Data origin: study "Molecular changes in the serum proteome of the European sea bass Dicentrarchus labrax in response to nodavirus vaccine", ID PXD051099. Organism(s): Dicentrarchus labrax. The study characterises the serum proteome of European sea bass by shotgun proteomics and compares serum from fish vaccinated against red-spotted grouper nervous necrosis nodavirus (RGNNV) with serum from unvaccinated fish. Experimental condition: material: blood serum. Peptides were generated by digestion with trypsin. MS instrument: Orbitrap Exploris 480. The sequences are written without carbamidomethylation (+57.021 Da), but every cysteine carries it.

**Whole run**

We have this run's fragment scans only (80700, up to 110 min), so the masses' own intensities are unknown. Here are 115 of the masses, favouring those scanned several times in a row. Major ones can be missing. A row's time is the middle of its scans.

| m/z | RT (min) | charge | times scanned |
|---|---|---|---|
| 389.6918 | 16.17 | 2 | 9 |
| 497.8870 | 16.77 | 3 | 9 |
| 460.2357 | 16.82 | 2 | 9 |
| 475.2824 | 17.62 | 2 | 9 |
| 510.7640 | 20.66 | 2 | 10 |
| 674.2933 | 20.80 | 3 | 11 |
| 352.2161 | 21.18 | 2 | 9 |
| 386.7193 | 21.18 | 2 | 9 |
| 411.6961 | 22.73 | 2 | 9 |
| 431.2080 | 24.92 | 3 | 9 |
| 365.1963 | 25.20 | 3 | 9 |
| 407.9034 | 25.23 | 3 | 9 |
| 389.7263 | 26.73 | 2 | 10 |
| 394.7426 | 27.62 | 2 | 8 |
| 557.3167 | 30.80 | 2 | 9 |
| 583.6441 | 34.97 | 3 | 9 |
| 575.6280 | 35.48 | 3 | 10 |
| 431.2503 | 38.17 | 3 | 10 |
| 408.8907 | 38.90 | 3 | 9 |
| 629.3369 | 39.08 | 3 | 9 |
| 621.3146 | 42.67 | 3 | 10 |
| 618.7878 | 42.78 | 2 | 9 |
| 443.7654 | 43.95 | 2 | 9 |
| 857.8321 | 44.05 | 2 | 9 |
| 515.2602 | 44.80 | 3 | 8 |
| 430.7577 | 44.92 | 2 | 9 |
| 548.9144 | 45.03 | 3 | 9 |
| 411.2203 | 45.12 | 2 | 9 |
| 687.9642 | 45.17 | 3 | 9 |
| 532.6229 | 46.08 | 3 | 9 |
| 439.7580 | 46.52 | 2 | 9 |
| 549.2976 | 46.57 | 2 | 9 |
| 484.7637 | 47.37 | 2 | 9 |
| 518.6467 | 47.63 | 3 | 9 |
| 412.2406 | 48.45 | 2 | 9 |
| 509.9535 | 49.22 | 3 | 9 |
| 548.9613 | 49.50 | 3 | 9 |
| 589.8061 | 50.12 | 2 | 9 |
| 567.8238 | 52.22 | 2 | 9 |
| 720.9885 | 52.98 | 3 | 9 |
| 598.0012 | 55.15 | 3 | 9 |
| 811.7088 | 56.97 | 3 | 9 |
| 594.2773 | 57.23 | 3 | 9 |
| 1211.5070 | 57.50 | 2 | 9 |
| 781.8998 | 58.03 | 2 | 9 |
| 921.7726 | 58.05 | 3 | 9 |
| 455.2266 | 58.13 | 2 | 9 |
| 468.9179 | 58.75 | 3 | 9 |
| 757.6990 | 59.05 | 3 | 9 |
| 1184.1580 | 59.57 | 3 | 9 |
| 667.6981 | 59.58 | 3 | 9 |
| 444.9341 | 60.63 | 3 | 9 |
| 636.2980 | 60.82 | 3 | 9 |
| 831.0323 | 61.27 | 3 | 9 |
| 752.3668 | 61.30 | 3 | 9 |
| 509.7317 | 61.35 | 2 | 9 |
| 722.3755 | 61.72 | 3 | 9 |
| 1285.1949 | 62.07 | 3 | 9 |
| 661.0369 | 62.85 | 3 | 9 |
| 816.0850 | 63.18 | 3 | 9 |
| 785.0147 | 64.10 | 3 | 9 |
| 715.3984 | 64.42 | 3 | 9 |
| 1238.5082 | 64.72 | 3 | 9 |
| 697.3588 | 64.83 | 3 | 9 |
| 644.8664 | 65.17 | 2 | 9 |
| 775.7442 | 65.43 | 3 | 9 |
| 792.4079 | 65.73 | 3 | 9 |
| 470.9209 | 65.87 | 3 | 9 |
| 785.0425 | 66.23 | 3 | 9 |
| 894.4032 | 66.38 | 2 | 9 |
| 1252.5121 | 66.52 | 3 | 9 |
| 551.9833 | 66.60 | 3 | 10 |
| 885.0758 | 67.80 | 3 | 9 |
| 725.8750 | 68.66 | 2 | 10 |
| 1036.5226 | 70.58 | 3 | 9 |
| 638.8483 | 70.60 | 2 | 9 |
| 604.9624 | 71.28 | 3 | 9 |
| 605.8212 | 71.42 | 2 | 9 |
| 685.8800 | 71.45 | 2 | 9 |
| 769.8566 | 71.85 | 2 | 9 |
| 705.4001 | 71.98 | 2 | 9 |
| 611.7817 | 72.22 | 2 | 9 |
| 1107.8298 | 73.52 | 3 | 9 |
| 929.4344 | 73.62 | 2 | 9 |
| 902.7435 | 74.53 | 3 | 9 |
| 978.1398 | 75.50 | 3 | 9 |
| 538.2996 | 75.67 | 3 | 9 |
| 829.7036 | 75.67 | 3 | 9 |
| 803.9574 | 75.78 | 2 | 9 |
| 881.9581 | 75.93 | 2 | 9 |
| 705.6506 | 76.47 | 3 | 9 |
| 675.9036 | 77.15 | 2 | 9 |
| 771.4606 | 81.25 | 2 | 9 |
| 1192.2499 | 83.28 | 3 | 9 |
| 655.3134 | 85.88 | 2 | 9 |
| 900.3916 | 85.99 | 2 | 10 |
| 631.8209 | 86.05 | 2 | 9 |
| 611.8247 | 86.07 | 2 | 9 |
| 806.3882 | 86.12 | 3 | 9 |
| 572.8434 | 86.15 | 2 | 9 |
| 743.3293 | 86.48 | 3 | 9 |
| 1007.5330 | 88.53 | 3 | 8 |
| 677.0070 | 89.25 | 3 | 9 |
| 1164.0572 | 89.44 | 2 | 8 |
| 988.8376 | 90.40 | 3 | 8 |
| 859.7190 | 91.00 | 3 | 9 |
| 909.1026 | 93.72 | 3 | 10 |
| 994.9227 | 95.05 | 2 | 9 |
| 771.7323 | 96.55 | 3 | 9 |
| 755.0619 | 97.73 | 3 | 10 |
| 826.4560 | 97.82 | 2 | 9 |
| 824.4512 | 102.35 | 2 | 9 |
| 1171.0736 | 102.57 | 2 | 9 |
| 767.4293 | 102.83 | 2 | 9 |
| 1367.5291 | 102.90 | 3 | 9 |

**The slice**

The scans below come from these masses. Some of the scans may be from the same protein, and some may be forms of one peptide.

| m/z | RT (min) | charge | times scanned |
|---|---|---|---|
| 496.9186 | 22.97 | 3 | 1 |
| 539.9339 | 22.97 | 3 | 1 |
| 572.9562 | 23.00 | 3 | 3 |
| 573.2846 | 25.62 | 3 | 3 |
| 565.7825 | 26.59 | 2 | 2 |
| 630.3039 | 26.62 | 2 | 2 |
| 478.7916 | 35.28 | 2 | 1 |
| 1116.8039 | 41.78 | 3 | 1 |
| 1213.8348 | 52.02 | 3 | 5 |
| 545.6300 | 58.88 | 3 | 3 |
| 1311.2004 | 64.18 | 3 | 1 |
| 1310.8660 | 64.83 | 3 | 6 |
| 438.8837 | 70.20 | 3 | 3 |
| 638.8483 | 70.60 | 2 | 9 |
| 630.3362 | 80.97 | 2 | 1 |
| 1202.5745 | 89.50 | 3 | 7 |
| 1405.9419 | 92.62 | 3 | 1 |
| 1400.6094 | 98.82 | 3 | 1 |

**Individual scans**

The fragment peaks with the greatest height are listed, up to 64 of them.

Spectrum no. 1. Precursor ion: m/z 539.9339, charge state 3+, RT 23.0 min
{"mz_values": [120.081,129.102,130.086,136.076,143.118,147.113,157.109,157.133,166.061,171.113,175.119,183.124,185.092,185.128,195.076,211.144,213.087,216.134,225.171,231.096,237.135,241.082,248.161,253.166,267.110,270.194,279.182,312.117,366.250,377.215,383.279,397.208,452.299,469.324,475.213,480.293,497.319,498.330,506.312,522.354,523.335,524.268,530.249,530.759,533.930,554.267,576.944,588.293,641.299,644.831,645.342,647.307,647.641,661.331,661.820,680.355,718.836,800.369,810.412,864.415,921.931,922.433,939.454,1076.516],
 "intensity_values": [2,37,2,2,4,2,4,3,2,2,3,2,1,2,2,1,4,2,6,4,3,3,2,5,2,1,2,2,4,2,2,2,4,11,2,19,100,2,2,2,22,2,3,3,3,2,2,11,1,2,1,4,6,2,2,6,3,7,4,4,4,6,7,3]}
Annotated peaks: y1 (147.113) | y2 (248.161) | y6 (810.412) | y7 (939.454) | y8 (1076.516) | y9++ (588.293) | y10++ (644.831) | y11++ (680.355) | b8 (922.433) | y1-H2O (129.102) | y1-NH3 (130.086) | y8-NH3++ (530.249) | b2-H2O (241.082) | b3-H2O (312.117) | b5-H2O (524.268) | b6-H2O (661.331) | a2 (231.096) | prec-H2O+++ (533.930) | immonium Y (136.076)
Candidate: EEAIVHENYRETK (0.99)
Source protein: trypsin (A0A8C4NXA2)

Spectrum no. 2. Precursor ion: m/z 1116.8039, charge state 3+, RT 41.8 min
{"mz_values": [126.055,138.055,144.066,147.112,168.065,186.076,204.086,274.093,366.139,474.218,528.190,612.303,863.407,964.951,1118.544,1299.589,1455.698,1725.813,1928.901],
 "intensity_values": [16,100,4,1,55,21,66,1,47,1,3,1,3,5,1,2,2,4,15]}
Annotated peaks: nothing assigned
Candidate: none found

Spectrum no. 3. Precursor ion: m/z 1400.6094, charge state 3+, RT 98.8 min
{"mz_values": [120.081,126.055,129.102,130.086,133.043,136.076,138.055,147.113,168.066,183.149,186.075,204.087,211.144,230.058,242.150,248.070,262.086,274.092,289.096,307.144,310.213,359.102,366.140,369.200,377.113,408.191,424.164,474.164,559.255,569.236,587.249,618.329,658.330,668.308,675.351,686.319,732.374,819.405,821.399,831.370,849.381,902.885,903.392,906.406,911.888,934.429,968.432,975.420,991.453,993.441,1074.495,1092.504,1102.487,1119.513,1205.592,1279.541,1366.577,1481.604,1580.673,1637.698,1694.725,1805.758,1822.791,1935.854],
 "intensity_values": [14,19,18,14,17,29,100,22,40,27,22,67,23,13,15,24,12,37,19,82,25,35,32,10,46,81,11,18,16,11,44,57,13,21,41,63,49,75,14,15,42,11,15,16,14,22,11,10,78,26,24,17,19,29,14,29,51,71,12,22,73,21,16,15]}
Annotated peaks: y1 (147.113) | y2 (307.144) | y3 (408.191) | y5 (618.329) | y6 (675.351) | y7 (732.374) | y8 (819.405) | y9 (934.429) | y10 (991.453) | y11 (1119.513) | y12 (1279.541) | y13 (1366.577) | y14 (1481.604) | y15 (1580.673) | y16 (1637.698) | y17 (1694.725) | y18++ (911.888) | y19 (1935.854) | y19++ (968.432) | b2 (248.070) | b3 (377.113) | b4 (474.164) | b5 (587.249) | b6 (686.319) | b7 (849.381) | b8 (906.406) | b9 (993.441) | b10 (1092.504) | b11 (1205.592) | y1-H2O (129.102) | y1-NH3 (130.086) | y6-NH3 (658.330) | y11-NH3 (1102.487) | y18-NH3 (1805.758) | y18-H2O++ (902.885) | b2-H2O (230.058) | b3-H2O (359.102) | b5-H2O (569.236) | b6-H2O (668.308) | b7-H2O (831.370) | b9-H2O (975.420) | b10-H2O (1074.495) | a1 (133.043) | a5 (559.255) | int. PI-CO (183.149) | int. PI (211.144) | int. LQ (242.150) | int. TC (262.086) | int. CQ (289.096) | int. PIV (310.213) | immonium F (120.081) | immonium Y (136.076) | y18-H2O++ iso1 (903.392)
Candidate: CSEPIVYGSVLDNTMFCAGYLQGGVDSCQGDSGGPLTCK (0.99)
Source protein: trypsin (A0A8C4NXA2)

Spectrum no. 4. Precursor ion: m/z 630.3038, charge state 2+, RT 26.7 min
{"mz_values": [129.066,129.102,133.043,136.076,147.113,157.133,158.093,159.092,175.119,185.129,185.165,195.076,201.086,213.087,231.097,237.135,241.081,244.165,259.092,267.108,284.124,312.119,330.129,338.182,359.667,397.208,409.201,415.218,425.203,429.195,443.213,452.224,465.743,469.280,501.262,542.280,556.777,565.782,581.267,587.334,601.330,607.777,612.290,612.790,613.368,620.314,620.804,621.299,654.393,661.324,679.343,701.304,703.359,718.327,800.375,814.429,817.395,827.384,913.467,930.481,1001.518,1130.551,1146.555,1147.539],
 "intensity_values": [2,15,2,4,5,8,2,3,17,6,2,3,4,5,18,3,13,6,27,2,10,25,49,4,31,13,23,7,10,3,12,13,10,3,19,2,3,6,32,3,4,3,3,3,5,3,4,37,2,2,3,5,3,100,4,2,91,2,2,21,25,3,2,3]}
Compared with scan 1, the neutral mass is about 358.19 Da lighter. Moved by the same mass, divided by the ion's charge: scan 1's y6 to 452.224 (y3 here), y7 to 581.267 (y4 here), y8 to 718.327 (y5 here), y9++ to 409.201 (y6++ here), y10++ to 465.743 (y7++ here).
Annotated peaks: y1 (175.119) | y2 (338.182) | y3 (452.224) | y4 (581.267) | y5 (718.327) | y5++ (359.667) | y6 (817.395) | y6++ (409.201) | y7 (930.481) | y7++ (465.743) | y8 (1001.518) | y8++ (501.262) | y9 (1130.551) | y9++ (565.782) | b2 (259.092) | b3 (330.129) | b4 (443.213) | b5 (542.280) | b6 (679.343) | y1-NH3 (158.093) | y5-NH3 (701.304) | y6-NH3 (800.375) | y9-H2O++ (556.777) | b2-H2O (241.081) | b3-H2O (312.119) | b4-H2O (425.203) | b6-H2O (661.324) | a2 (231.097) | a4 (415.218) | prec-H2O++ (621.299) | int. AI-CO (157.133) | int. AI (185.129) | int. EA (201.086) | int. VH (237.135) | int. HE (267.108) | immonium Y (136.076)
Candidate: EEAIVHENYR (0.99)
Source protein: trypsin (A0A8C4NXA2)

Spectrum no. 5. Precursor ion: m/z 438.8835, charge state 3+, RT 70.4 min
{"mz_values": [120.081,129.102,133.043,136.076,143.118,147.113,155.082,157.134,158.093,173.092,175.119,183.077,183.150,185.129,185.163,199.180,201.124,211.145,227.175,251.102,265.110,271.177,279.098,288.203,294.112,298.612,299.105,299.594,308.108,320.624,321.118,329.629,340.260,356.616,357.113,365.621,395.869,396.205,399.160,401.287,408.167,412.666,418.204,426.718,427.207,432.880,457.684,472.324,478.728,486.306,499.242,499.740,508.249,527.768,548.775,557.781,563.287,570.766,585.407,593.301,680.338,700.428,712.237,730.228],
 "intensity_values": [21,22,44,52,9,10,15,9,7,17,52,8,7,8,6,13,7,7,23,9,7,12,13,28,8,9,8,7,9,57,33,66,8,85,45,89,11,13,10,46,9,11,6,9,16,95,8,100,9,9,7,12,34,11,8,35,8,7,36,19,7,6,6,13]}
Annotated peaks: y1 (175.119) | y2 (288.203) | y3 (401.287) | y4 (472.324) | y5 (585.407) | y7++ (426.718) | y8++ (508.249) | y9++ (557.781) | y10++ (593.301) | y10+++ (395.869) | b6 (730.228) | y1-NH3 (158.093) | y2-NH3 (271.177) | y7-NH3++ (418.204) | y8-H2O++ (499.242) | y8-NH3++ (499.740) | y9-H2O++ (548.775) | b2-H2O (183.077) | a2 (173.092) | prec-H2O+++ (432.880) | int. IA-CO (157.134) | int. IA (185.129) | int. LL-CO (199.180) | int. LL (227.175) | immonium Y (136.076) | y10+++ iso1 (396.205)
Candidate: EAVYNDIALLR + a calcium ion in place of two protons (+37.947 Da) (site open) (0.90)
Source protein: trypsin (A0A8C4NXA2)

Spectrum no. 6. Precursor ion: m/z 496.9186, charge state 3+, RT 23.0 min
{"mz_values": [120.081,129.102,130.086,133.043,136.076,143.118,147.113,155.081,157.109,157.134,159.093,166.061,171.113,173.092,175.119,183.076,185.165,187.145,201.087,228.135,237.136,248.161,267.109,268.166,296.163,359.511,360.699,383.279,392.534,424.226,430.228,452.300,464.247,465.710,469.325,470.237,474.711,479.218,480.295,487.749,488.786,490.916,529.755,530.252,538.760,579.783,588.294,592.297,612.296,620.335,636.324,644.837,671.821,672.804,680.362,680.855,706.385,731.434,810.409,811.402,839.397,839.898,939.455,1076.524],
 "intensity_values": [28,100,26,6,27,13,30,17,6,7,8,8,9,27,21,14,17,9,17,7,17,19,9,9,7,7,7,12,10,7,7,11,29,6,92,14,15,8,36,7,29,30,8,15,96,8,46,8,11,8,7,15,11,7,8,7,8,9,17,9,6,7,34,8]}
Relative to scan 1, the neutral mass is about 129.05 Da lighter. Recurring here: scan 1's y1, y2, y6, y7, y8, y9++, y10++ and y11++.
Annotated peaks: y1 (147.113) | y2 (248.161) | y6 (810.409) | y7 (939.455) | y7++ (470.237) | y8 (1076.524) | y8++ (538.760) | y9++ (588.294) | y9+++ (392.534) | y10++ (644.837) | y10+++ (430.228) | y11++ (680.362) | b2 (201.087) | b11++ (671.821) | y1-H2O (129.102) | y1-NH3 (130.086) | y8-H2O++ (529.755) | y8-NH3++ (530.252) | y9-NH3++ (579.783) | y10-NH3++ (636.324) | b2-H2O (183.076) | b3-H2O (296.163) | b10-H2O++ (612.296) | a2 (173.092) | prec-H2O+++ (490.916) | int. VH (237.136) | int. HE (267.109) | immonium Y (136.076)
Candidate: EAIVHENYRETK (0.99)
Source protein: trypsin (A0A8C4NXA2)

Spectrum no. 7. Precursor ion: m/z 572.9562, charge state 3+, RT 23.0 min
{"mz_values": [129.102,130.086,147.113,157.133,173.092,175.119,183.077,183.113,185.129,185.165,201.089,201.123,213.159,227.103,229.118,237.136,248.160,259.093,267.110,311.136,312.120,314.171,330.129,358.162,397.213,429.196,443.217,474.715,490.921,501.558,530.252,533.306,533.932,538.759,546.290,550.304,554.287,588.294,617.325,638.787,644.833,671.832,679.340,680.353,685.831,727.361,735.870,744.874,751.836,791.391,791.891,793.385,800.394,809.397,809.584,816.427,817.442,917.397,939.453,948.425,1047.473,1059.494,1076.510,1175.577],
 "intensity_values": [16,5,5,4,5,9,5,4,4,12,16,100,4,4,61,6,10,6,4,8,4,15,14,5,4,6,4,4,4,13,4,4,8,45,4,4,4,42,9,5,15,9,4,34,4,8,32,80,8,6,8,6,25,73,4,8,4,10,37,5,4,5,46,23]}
Relative to scan 1, this peptide measures about 99.07 Da heavier. Recurring here: scan 1's y1, y2, y7, y8, y9++, y10++ and y11++.
Annotated peaks: y1 (147.113) | y2 (248.160) | y4 (533.306) | y7 (939.453) | y8 (1076.510) | y8++ (538.759) | y9 (1175.577) | y9++ (588.294) | y10++ (644.833) | y11++ (680.353) | y12++ (744.874) | y13++ (809.397) | b2 (229.118) | b3 (358.162) | b4 (429.196) | y1-H2O (129.102) | y1-NH3 (130.086) | y5-NH3 (679.340) | y6-NH3 (793.385) | y8-NH3 (1059.494) | y12-H2O++ (735.870) | y13-H2O++ (800.394) | a2 (201.123) | int. AI-CO (157.133) | int. EA-CO (173.092) | int. EA-H2O (183.077) | int. AI (185.129) | int. IV-CO (185.165) | int. EA (201.089) | int. IV (213.159) | int. VH (237.136) | int. EE (259.093) | int. HE (267.110) | int. EEA-H2O (312.120) | int. EAI (314.171) | int. EEA (330.129)
Candidate: VEEAIVHENYRETK (0.99)
Source protein: trypsin (A0A8C4NXA2)

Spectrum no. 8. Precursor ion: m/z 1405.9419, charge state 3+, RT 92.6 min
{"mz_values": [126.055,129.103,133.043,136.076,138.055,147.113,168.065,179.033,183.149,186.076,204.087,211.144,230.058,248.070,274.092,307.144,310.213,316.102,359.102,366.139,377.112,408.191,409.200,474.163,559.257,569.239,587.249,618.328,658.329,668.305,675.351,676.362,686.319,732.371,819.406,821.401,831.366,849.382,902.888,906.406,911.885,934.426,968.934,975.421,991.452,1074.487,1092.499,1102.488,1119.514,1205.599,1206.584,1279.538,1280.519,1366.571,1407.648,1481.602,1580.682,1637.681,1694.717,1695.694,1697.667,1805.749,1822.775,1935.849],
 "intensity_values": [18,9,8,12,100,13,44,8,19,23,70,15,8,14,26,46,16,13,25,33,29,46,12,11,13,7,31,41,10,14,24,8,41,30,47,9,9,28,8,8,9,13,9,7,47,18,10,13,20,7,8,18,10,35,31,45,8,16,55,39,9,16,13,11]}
Against scan 3, this peptide measures about 16.00 Da heavier. Recurring here: scan 3's y12, y13, y14, y15, y16, y17, y18++ and y19.
Annotated peaks: y1 (147.113) | y2 (307.144) | y3 (408.191) | y5 (618.328) | y6 (675.351) | y7 (732.371) | y8 (819.406) | y9 (934.426) | y10 (991.452) | y11 (1119.514) | y12 (1279.538) | y13 (1366.571) | y14 (1481.602) | y15 (1580.682) | y16 (1637.681) | y17 (1694.717) | y18 (1822.775) | y18++ (911.885) | y19 (1935.849) | b2 (248.070) | b3 (377.112) | b4 (474.163) | b5 (587.249) | b6 (686.319) | b7 (849.382) | b8 (906.406) | b10 (1092.499) | b11 (1205.599) | y1-H2O (129.103) | y6-NH3 (658.329) | y11-NH3 (1102.488) | y18-NH3 (1805.749) | y18-H2O++ (902.888) | b2-H2O (230.058) | b3-H2O (359.102) | b5-H2O (569.239) | b6-H2O (668.305) | b7-H2O (831.366) | b9-H2O (975.421) | b10-H2O (1074.487) | a1 (133.043) | a5 (559.257) | int. PI-CO (183.149) | int. PI (211.144) | int. PIV (310.213) | immonium Y (136.076)
Candidate: CSEPIVYGSVLDNTM(ox)FCAGYLQGGVDSCQGDSGGPLTCK (0.99)
Source protein: trypsin (A0A8C4NXA2)

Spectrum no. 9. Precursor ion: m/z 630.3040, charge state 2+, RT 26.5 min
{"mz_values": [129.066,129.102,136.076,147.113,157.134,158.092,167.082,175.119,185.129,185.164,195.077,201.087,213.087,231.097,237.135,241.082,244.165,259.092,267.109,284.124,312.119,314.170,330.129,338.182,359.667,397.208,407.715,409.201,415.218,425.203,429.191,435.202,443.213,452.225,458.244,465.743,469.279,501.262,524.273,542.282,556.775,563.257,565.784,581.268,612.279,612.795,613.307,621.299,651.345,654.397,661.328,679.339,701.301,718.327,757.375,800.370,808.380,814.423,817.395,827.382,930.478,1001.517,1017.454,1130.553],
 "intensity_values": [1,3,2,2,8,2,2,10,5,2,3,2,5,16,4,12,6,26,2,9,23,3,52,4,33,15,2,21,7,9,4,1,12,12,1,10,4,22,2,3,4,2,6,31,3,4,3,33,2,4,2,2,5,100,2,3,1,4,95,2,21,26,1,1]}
The same precursor as scan 4 and at about the same time. Recurring here: scan 4's y6, y6++, y7, y7++, y8, y8++, y9 and y9++.
Annotated peaks: y1 (175.119) | y2 (338.182) | y3 (452.225) | y4 (581.268) | y5 (718.327) | y5++ (359.667) | y6 (817.395) | y6++ (409.201) | y7 (930.478) | y7++ (465.743) | y8 (1001.517) | y8++ (501.262) | y9 (1130.553) | y9++ (565.784) | b2 (259.092) | b3 (330.129) | b4 (443.213) | b5 (542.282) | b6 (679.339) | b7 (808.380) | y1-NH3 (158.092) | y3-NH3 (435.202) | y4-H2O (563.257) | y5-NH3 (701.301) | y6-NH3 (800.370) | y9-H2O++ (556.775) | b2-H2O (241.082) | b3-H2O (312.119) | b4-H2O (425.203) | b5-H2O (524.273) | b6-H2O (661.328) | a2 (231.097) | a4 (415.218) | a6 (651.345) | prec-H2O++ (621.299) | int. AI-CO (157.134) | int. AI (185.129) | int. EA (201.087) | int. VH (237.135) | int. HE (267.109) | int. EAI (314.170) | immonium Y (136.076)
Candidate: EEAIVHENYR (0.99)
Source protein: trypsin (A0A8C4NXA2)

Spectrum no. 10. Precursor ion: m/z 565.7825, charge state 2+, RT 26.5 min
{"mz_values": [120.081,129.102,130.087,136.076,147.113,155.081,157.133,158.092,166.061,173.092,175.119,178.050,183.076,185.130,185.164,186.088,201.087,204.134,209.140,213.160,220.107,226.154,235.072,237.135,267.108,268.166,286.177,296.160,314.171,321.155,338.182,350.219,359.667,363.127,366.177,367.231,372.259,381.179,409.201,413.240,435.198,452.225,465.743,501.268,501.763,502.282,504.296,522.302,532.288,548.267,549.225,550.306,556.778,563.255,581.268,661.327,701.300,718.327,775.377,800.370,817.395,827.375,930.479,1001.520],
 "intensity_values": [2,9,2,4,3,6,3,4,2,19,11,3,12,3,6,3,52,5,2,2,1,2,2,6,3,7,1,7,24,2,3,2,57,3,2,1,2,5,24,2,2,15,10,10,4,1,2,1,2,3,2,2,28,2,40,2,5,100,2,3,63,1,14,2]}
Compared with scan 4, this peptide measures about 129.04 Da lighter. The peaks in common include scan 4's y4, y5, y5++, y6, y6++, y7, y7++ and y8. Moved by the same mass: that scan's b3 to 201.087 (b2 here), b4 to 314.171 (b3 here), b5 to 413.240 (b4 here).
Annotated peaks: y1 (175.119) | y2 (338.182) | y3 (452.225) | y4 (581.268) | y5 (718.327) | y5++ (359.667) | y6 (817.395) | y6++ (409.201) | y7 (930.479) | y7++ (465.743) | y8 (1001.520) | b2 (201.087) | b3 (314.171) | b4 (413.240) | y1-NH3 (158.092) | y2-NH3 (321.155) | y3-NH3 (435.198) | y4-H2O (563.255) | y5-NH3 (701.300) | y6-NH3 (800.370) | b2-H2O (183.076) | b3-H2O (296.160) | b5-H2O (532.288) | b6-H2O (661.327) | b7-H2O (775.377) | a2 (173.092) | a3 (286.177) | prec-H2O++ (556.778) | int. AI-CO (157.133) | int. AI (185.130) | int. IV-CO (185.164) | int. VH-CO (209.140) | int. IV (213.160) | int. VH (237.135) | int. HE (267.108) | int. IVH (350.219) | int. VHE (366.177) | immonium Y (136.076)
Candidate: EAIVHENYR (0.99)
Source protein: trypsin (A0A8C4NXA2)

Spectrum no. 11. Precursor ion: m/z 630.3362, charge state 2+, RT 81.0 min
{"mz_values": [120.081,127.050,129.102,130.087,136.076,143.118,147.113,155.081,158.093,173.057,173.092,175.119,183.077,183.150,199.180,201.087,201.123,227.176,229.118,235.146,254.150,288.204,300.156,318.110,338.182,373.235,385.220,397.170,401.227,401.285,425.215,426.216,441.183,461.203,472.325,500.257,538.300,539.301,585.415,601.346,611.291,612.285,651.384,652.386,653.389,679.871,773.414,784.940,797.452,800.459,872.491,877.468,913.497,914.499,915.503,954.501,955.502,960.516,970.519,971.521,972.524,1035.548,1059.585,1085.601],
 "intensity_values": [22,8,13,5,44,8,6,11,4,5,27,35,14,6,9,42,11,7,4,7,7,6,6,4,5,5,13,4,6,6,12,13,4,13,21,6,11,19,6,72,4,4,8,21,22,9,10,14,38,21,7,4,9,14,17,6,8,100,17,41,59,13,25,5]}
Relative to scan 5, this peptide measures about 54.97 Da lighter. Recurring here: scan 5's y1, y2, y3, y4 and y5.
Annotated peaks: y1 (175.119) | y2 (288.204) | y3 (401.285) | y4 (472.325) | y5 (585.415) | y7 (797.452) | y8 (960.516) | y9 (1059.585) | b2 (201.087) | b3 (300.156) | y1-NH3 (158.093) | b2-H2O (183.077) | a2 (173.092) | int. N(-nh3)DIA (397.170) | immonium Y (136.076)
Candidate: EAVYN(-nh3)DIALLR (0.75) or something else (0.25)
Source protein: trypsin (A0A8C4NXA2), if the peptide is right

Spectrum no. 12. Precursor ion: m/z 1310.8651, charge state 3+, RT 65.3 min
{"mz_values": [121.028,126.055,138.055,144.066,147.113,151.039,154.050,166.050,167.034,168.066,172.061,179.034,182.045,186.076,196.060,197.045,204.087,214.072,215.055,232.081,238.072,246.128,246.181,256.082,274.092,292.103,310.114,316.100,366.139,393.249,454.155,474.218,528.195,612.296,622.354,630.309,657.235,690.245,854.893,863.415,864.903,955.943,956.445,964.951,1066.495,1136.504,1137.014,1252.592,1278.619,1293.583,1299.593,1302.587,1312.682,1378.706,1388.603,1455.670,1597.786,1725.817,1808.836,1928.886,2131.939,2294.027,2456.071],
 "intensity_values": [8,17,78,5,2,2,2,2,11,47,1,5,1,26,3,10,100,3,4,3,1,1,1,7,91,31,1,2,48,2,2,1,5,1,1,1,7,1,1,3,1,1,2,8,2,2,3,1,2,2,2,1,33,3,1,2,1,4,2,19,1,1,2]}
Annotated peaks: y1 (147.113) | y2 (246.181) | y3 (393.249) | y5 (622.354) | y11 (1252.592) | b5 (474.218) | b7 (630.309) | b7-H2O (612.296) | oxonium HexNAc fragment (138.055) | oxonium HexNAc fragment (144.066) | oxonium HexNAc-2H2O (168.066) | oxonium HexNAc-H2O (186.076) | oxonium HexNAc (204.087) | oxonium NeuAc-H2O (274.092) | oxonium NeuAc (292.103) | oxonium HexHexNAc (366.139) | oxonium Hex2HexNAc (528.195) | oxonium HexHexNAcNeuAc (657.235) | Y0++ (863.415) | Y1++ (964.951) | Y2++ (1066.495) | Y0 (1725.817) | Y1 (1928.886) | Y3 (2294.027) | Y4 (2456.071)
Candidate: LSGTDGVCAN(HexNAc4Hex5NeuAc2)ETQFVK (0.90)
Source protein: trypsin (A0A8C4NXA2)

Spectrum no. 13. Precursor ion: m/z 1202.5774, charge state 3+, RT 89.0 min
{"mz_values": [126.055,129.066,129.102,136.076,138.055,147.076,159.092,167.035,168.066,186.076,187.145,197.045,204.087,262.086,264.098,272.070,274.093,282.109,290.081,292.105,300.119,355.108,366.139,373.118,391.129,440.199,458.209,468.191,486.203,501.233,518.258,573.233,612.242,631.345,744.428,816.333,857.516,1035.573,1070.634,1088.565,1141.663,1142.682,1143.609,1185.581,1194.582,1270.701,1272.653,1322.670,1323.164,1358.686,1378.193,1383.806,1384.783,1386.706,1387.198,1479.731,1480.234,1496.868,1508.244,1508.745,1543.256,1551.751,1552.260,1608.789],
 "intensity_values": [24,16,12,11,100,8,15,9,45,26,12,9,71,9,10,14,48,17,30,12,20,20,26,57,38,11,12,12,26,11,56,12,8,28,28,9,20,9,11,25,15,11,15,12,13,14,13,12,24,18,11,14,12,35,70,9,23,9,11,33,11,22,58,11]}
Annotated peaks: y4 (518.258) | y5 (631.345) | y6 (744.428) | y7 (857.516) | y9 (1070.634) | y10 (1141.663) | y11 (1270.701) | y12 (1383.806) | y13 (1496.868) | y23++ (1322.670) | y25++ (1386.706) | y26++ (1479.731) | y27++ (1508.244) | y28++ (1551.751) | b2 (290.081) | b3 (391.129) | y1-H2O (129.102) | y4-NH3 (501.233) | y25-NH3++ (1378.193) | y28-NH3++ (1543.256) | b2-H2O (272.070) | b3-H2O (373.118) | b4-H2O (486.203) | b5-H2O (573.233) | b7-H2O (816.333) | a2 (262.086) | immonium Y (136.076) | immonium W (159.092) | y23++ iso1 (1323.164) | y25++ iso1 (1387.198) | y26++ iso1 (1480.234) | y27++ iso1 (1508.745) | y28++ iso1 (1552.260)
Candidate: ECTISGWGATEESEYGTNHLLEANVLLINQEK (0.99)
Source protein: trypsin (A0A8C4NXA2)

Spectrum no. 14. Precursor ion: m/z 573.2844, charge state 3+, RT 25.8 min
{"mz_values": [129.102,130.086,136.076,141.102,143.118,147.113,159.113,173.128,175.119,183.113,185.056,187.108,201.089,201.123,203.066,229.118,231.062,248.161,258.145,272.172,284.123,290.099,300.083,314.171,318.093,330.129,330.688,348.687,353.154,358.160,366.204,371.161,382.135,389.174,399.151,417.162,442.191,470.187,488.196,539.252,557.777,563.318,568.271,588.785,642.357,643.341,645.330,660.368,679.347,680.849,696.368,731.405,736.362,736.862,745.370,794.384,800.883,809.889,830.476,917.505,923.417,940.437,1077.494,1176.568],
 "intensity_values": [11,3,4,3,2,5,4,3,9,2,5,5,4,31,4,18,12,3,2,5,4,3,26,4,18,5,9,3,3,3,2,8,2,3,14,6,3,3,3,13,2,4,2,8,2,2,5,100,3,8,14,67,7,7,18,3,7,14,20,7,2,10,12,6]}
Against scan 7, this peptide measures about 0.98 Da heavier. Shared peaks include scan 7's b2, b3, y1 and y2. Shifted by that mass, divided by the ion's charge: scan 7's y7 to 940.437, y8 to 1077.494, y8++ to 539.252, y9 to 1176.568, y9++ to 588.785.
Annotated peaks: y1 (147.113) | y2 (248.161) | y5 (696.368) | y5++ (348.687) | y7 (940.437) | y8 (1077.494) | y8++ (539.252) | y9 (1176.568) | y9++ (588.785) | y10++ (645.330) | y11++ (680.849) | y12++ (745.370) | y13++ (809.889) | b2 (229.118) | b3 (358.160) | y1-H2O (129.102) | y1-NH3 (130.086) | y5-NH3 (679.347) | y7-NH3 (923.417) | y12-H2O++ (736.362) | y12-NH3++ (736.862) | y13-H2O++ (800.883) | a2 (201.123) | int. EAI (314.171) | int. EEA (330.129) | int. HEN(deam) (382.135) | immonium Y (136.076)
Candidate: VEEAIVHEN(deam)YRETK (0.98)
Source protein: trypsin (A0A8C4NXA2)

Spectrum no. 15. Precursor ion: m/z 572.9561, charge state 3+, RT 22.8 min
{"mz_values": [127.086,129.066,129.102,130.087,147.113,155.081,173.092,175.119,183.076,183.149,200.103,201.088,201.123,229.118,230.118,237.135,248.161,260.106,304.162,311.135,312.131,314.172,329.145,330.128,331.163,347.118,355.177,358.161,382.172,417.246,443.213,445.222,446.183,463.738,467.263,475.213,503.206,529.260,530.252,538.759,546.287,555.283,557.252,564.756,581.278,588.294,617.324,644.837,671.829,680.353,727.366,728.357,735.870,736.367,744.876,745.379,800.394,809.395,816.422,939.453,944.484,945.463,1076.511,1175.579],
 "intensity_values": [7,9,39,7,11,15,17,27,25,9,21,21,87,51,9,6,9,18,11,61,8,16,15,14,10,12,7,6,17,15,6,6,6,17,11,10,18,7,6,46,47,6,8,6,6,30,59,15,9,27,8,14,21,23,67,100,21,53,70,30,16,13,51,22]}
Same precursor as scan 7 and at about the same time. Recurring here: scan 7's y8, y8++, y9, y9++, y10++, y11++, y12++ and y13++.
Annotated peaks: y1 (147.113) | y2 (248.161) | y7 (939.453) | y8 (1076.511) | y8++ (538.759) | y9 (1175.579) | y9++ (588.294) | y10++ (644.837) | y11++ (680.353) | y12++ (744.876) | y13++ (809.395) | b2 (229.118) | b3 (358.161) | y1-H2O (129.102) | y1-NH3 (130.087) | y8-NH3++ (530.252) | y12-H2O++ (735.870) | y12-NH3++ (736.367) | y13-H2O++ (800.394) | b8-H2O++ (445.222) | a2 (201.123) | int. VH (237.135) | int. EAI (314.172) | int. EEA (330.128) | int. EEAI (443.213)
Candidate: VEEAIVHENYRETK (0.99)
Source protein: trypsin (A0A8C4NXA2)
Probably co-isolated: EAQAQAELER/2 at m/z 572.78, with y1 (175.119) | b2 (201.088) | y2 (304.162) | b3 (329.145) | y3 (417.246) | y4 (546.287) | y5 (617.324) | y6 (745.379) | y7 (816.422) | y8 (944.484)

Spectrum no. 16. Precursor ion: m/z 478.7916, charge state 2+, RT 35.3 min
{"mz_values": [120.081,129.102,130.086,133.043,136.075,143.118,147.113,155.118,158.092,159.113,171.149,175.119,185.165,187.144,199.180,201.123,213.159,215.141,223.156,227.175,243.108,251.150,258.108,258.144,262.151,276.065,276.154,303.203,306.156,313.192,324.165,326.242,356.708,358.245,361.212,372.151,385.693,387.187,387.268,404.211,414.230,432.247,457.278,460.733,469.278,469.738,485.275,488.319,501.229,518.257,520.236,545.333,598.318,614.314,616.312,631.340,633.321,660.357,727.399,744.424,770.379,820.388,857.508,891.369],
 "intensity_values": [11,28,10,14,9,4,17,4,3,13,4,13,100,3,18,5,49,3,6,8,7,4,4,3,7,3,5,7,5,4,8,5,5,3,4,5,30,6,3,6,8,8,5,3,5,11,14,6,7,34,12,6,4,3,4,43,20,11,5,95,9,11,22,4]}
Compared with scan 13, the neutral mass is about 2649.14 Da lighter. Shared peaks include that scan's y4, y5, y6 and y7.
Annotated peaks: y1 (147.113) | y2 (276.154) | y3 (404.211) | y4 (518.257) | y5 (631.340) | y6 (744.424) | y7 (857.508) | b2 (213.159) | b3 (326.242) | y1-H2O (129.102) | y1-NH3 (130.086) | y2-H2O (258.144) | y3-NH3 (387.187) | y4-NH3 (501.229) | y5-NH3 (614.314) | y6-NH3 (727.399) | a2 (185.165) | int. LL-CO (199.180) | int. LL (227.175) | int. NQ (243.108) | int. QE (258.108) | int. NQE (372.151) | int. LINQ (469.278)
Candidate: VLLINQEK (0.99)
Source protein: trypsin (A0A8C4NXA2)

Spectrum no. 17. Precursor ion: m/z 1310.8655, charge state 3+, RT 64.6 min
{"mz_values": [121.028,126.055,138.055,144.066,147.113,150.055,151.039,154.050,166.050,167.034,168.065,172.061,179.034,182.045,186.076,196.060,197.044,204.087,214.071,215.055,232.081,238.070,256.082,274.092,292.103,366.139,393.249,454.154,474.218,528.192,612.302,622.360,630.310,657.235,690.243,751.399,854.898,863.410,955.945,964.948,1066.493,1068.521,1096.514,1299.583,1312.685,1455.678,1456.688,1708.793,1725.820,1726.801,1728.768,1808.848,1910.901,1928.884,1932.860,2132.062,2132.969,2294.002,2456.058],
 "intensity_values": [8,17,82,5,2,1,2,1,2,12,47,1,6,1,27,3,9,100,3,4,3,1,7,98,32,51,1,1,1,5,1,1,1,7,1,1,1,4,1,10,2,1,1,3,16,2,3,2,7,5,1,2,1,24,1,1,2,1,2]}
Annotated peaks: y1 (147.113) | y3 (393.249) | y5 (622.360) | y6 (751.399) | y9 (1096.514) | b5 (474.218) | b7 (630.310) | b7-H2O (612.302) | oxonium HexNAc fragment (138.055) | oxonium HexNAc fragment (144.066) | oxonium HexNAc-2H2O (168.065) | oxonium HexNAc-H2O (186.076) | oxonium HexNAc (204.087) | oxonium NeuAc-H2O (274.092) | oxonium NeuAc (292.103) | oxonium HexHexNAc (366.139) | oxonium Hex2HexNAc (528.192) | oxonium HexHexNAcNeuAc (657.235) | Y0++ (863.410) | Y1++ (964.948) | Y2++ (1066.493) | Y0 (1725.820) | Y1 (1928.884) | Y3 (2294.002) | Y4 (2456.058)
Candidate: LSGTDGVCAN(HexNAc4Hex5NeuAc2)ETQFVK (0.90)
Source protein: trypsin (A0A8C4NXA2)

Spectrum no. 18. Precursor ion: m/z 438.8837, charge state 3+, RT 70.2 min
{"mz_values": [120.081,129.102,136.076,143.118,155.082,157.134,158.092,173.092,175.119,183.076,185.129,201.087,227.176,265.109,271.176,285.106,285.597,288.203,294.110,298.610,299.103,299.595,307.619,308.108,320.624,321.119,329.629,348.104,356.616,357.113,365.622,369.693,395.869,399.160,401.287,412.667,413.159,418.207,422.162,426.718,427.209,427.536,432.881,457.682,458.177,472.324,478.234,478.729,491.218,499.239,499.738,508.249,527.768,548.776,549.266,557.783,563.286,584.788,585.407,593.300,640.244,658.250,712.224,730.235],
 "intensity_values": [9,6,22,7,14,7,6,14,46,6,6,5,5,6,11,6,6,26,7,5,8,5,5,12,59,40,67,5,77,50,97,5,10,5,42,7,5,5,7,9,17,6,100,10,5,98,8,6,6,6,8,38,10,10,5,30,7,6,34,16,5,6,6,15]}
Same precursor as scan 5 and at about the same time. The peaks in common include that scan's y3, y4, y5, y7++, y8++, y9++, y10++ and y10+++.
Annotated peaks: y1 (175.119) | y2 (288.203) | y3 (401.287) | y4 (472.324) | y5 (585.407) | y6++ (369.693) | y7++ (426.718) | y8++ (508.249) | y9++ (557.783) | y10++ (593.300) | y10+++ (395.869) | b2 (201.087) | b6 (730.235) | y1-NH3 (158.092) | y2-NH3 (271.176) | y7-NH3++ (418.207) | y8-H2O++ (499.239) | y8-NH3++ (499.738) | y9-H2O++ (548.776) | y9-NH3++ (549.266) | y10-NH3++ (584.788) | b2-H2O (183.076) | b6-H2O (712.224) | a2 (173.092) | prec-H2O+++ (432.881) | int. IA-CO (157.134) | int. IA (185.129) | int. LL (227.176) | immonium Y (136.076)
Candidate: EAVYNDIALLR plus a calcium ion in place of two protons (+37.947 Da), site not determined (0.90)
Source protein: trypsin (A0A8C4NXA2)

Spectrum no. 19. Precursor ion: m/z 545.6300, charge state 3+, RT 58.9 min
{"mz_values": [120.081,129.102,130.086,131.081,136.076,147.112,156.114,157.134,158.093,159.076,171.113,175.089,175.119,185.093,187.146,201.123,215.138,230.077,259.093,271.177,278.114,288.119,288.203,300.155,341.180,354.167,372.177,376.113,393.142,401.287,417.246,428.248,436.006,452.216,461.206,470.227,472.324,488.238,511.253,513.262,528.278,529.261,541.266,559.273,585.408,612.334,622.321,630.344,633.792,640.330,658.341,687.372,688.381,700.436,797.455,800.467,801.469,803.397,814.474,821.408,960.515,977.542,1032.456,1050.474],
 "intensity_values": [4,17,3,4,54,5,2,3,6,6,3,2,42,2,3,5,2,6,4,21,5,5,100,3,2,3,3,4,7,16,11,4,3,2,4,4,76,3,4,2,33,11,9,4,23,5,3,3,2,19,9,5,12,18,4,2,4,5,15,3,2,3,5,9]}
Against scan 18, the neutral mass is about 320.24 Da heavier. Shared peaks include that scan's y1, y2, y3, y4 and y5. Moved by the same mass: that scan's b6 to 1050.474 (b9 here).
Annotated peaks: y1 (175.119) | y2 (288.203) | y3 (401.287) | y4 (472.324) | y5 (585.408) | y6 (700.436) | y7 (814.474) | y8 (977.542) | b4 (488.238) | b5 (559.273) | b6 (658.341) | b7 (821.408) | b9 (1050.474) | y1-NH3 (158.093) | y2-NH3 (271.177) | y7-NH3 (797.455) | y8-NH3 (960.515) | b3-H2O (341.180) | b4-H2O (470.227) | b5-H2O (541.266) | b6-H2O (640.330) | b7-H2O (803.397) | b9-H2O (1032.456) | a6 (630.344) | int. AV (171.113) | int. ND (230.077) | int. YN (278.114) | int. EAV (300.155) | int. YND (393.142) | int. KEAV (428.248) | immonium Y (136.076)
Candidate: ETKEAVYNDIALLR (0.99)
Source protein: trypsin (A0A8C4NXA2)

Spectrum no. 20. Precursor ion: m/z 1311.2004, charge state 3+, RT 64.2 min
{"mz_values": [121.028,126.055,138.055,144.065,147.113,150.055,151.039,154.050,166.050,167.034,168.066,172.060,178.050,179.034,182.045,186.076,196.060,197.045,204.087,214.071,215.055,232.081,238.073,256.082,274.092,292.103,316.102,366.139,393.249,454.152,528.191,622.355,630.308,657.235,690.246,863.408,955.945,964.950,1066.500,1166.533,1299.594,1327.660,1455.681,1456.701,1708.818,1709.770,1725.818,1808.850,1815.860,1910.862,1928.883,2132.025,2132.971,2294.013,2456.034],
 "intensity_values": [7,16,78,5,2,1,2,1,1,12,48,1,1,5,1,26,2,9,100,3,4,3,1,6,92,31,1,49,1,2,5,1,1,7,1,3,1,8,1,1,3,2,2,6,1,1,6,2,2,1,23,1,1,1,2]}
Annotated peaks: y1 (147.113) | y3 (393.249) | y5 (622.355) | b7 (630.308) | oxonium HexNAc fragment (138.055) | oxonium HexNAc fragment (144.065) | oxonium HexNAc-2H2O (168.066) | oxonium HexNAc-H2O (186.076) | oxonium HexNAc (204.087) | oxonium NeuAc-H2O (274.092) | oxonium NeuAc (292.103) | oxonium HexHexNAc (366.139) | oxonium Hex2HexNAc (528.191) | oxonium HexHexNAcNeuAc (657.235) | Y0++ (863.408) | Y1++ (964.950) | Y2++ (1066.500) | Y0 (1725.818) | Y1 (1928.883) | Y3 (2294.013) | Y4 (2456.034)
Candidate: LSGTDGVCAN(HexNAc4Hex5NeuAc2)ETQFVK as its M+1 isotope (0.90)
Source protein: trypsin (A0A8C4NXA2)

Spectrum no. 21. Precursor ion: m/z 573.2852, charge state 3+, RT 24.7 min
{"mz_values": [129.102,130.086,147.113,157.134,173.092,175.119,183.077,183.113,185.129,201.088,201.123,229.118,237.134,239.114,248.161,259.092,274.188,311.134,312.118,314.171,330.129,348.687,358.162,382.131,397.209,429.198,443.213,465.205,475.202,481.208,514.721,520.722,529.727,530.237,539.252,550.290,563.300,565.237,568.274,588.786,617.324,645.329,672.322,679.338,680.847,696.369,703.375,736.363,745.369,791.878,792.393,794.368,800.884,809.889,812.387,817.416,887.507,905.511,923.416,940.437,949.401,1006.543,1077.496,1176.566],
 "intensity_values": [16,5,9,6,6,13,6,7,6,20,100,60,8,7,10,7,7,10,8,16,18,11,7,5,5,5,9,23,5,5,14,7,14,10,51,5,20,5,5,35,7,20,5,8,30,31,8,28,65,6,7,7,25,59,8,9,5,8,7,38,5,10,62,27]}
The same precursor as scan 14. Recurring here: that scan's y8, y8++, y9, y9++, y10++, y11++, y12++ and y13++.
Annotated peaks: y1 (147.113) | y2 (248.161) | y5 (696.369) | y5++ (348.687) | y7 (940.437) | y8 (1077.496) | y8++ (539.252) | y9 (1176.566) | y9++ (588.786) | y10++ (645.329) | y11++ (680.847) | y12++ (745.369) | y13++ (809.889) | b2 (229.118) | b3 (358.162) | b4 (429.198) | y1-H2O (129.102) | y1-NH3 (130.086) | y5-NH3 (679.338) | y6-NH3 (794.368) | y7-NH3 (923.416) | y12-H2O++ (736.363) | y13-H2O++ (800.884) | a2 (201.123) | int. AI-CO (157.134) | int. EA-CO (173.092) | int. EA-H2O (183.077) | int. AI (185.129) | int. EA (201.088) | int. VH (237.134) | int. EE (259.092) | int. EEA-H2O (312.118) | int. EAI (314.171) | int. EEA (330.129) | int. EEAI (443.213) | int. VHEN(deam) (481.208)
Candidate: VEEAIVHEN(deam)YRETK (0.98)
Source protein: trypsin (A0A8C4NXA2)

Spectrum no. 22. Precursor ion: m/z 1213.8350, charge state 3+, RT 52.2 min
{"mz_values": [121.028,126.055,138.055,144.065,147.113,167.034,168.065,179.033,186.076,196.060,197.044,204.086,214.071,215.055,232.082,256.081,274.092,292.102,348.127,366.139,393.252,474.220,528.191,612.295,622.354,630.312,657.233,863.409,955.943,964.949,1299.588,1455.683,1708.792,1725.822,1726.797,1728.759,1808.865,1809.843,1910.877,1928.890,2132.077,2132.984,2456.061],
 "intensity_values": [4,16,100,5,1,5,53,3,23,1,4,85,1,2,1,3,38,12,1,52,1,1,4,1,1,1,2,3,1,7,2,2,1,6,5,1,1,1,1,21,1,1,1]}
Annotated peaks: y1 (147.113) | y3 (393.252) | y5 (622.354) | b5 (474.220) | b7 (630.312) | b7-H2O (612.295) | oxonium HexNAc fragment (138.055) | oxonium HexNAc fragment (144.065) | oxonium HexNAc-2H2O (168.065) | oxonium HexNAc-H2O (186.076) | oxonium HexNAc (204.086) | oxonium NeuAc-H2O (274.092) | oxonium NeuAc (292.102) | oxonium HexHexNAc (366.139) | oxonium Hex2HexNAc (528.191) | oxonium HexHexNAcNeuAc (657.233) | Y0++ (863.409) | Y1++ (964.949) | Y0 (1725.822) | Y1 (1928.890) | Y4 (2456.061)
Candidate: LSGTDGVCAN(HexNAc4Hex5NeuAc1)ETQFVK (0.90)
Source protein: trypsin (A0A8C4NXA2)

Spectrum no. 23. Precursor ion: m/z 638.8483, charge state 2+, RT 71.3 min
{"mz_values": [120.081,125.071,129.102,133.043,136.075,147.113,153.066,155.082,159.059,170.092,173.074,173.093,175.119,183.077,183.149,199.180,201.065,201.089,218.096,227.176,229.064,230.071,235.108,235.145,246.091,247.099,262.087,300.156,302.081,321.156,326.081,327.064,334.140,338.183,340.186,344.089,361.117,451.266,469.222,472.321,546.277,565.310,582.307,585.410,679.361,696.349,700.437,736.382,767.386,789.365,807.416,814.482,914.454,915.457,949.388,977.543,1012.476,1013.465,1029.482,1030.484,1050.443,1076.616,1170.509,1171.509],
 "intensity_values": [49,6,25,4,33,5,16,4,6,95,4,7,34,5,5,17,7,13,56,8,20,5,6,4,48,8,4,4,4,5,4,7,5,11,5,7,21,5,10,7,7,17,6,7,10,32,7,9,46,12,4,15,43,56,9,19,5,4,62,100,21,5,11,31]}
Relative to scan 5, this peptide measures about 37.95 Da lighter. Recurring here: scan 5's y1, y4 and y5.
Annotated peaks: y1 (175.119) | y4 (472.321) | y5 (585.410) | y6 (700.437) | y7 (814.482) | y8 (977.543) | y9 (1076.616) | b2 (201.089) | b3 (300.156) | b2-H2O (183.077) | a2 (173.093) | immonium Y (136.075)
Candidate: EAVYNDIALLR (0.90)
Source protein: trypsin (A0A8C4NXA2)
Probably co-isolated: NMDFAMNLYR/2 at m/z 637.79, with b2 (246.091) | y2 (338.183) | b3 (361.117) | y3 (451.266) | y4 (565.310) | y5 (696.349) | y6 (767.386) | y7 (914.454) | y8 (1029.482)

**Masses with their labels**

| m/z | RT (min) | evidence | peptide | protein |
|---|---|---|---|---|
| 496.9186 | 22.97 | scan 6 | EAIVHENYRETK | trypsin (A0A8C4NXA2) |
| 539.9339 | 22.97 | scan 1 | EEAIVHENYRETK | trypsin (A0A8C4NXA2) |
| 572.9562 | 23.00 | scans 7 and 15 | VEEAIVHENYRETK | trypsin (A0A8C4NXA2) |
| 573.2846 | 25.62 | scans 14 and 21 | VEEAIVHEN(deam)YRETK | trypsin (A0A8C4NXA2) |
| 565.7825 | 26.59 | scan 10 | EAIVHENYR | trypsin (A0A8C4NXA2) |
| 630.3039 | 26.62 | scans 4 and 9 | EEAIVHENYR | trypsin (A0A8C4NXA2) |
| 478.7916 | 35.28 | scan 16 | VLLINQEK | trypsin (A0A8C4NXA2) |
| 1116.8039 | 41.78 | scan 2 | unassigned | - |
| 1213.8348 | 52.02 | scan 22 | LSGTDGVCAN(HexNAc4Hex5NeuAc1)ETQFVK | trypsin (A0A8C4NXA2) |
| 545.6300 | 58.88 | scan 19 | ETKEAVYNDIALLR | trypsin (A0A8C4NXA2) |
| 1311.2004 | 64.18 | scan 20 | LSGTDGVCAN(HexNAc4Hex5NeuAc2)ETQFVK as its M+1 isotope | trypsin (A0A8C4NXA2) |
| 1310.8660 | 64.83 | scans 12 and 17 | LSGTDGVCAN(HexNAc4Hex5NeuAc2)ETQFVK | trypsin (A0A8C4NXA2) |
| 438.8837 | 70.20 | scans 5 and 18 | EAVYNDIALLR plus a calcium ion in place of two protons (+37.947 Da), site not determined | trypsin (A0A8C4NXA2) |
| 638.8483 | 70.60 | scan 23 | EAVYNDIALLR | trypsin (A0A8C4NXA2) |
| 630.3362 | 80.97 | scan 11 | EAVYN(-nh3)DIALLR (uncertain) | trypsin (A0A8C4NXA2), if the peptide is right |
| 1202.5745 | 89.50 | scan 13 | ECTISGWGATEESEYGTNHLLEANVLLINQEK | trypsin (A0A8C4NXA2) |
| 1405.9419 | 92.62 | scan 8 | CSEPIVYGSVLDNTM(ox)FCAGYLQGGVDSCQGDSGGPLTCK | trypsin (A0A8C4NXA2) |
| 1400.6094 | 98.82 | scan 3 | CSEPIVYGSVLDNTMFCAGYLQGGVDSCQGDSGGPLTCK | trypsin (A0A8C4NXA2) |

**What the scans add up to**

- Scans 1, 3, 4, 5, 6, 7, 8, 9, 10, 12, 13, 14, 15, 16, 17, 18, 19, 20, 21, 22 and 23: 11 peptides of trypsin (A0A8C4NXA2). These scans cover residues 410-450 and 464-534 of its 579 residues. Scan 11 may belong here too.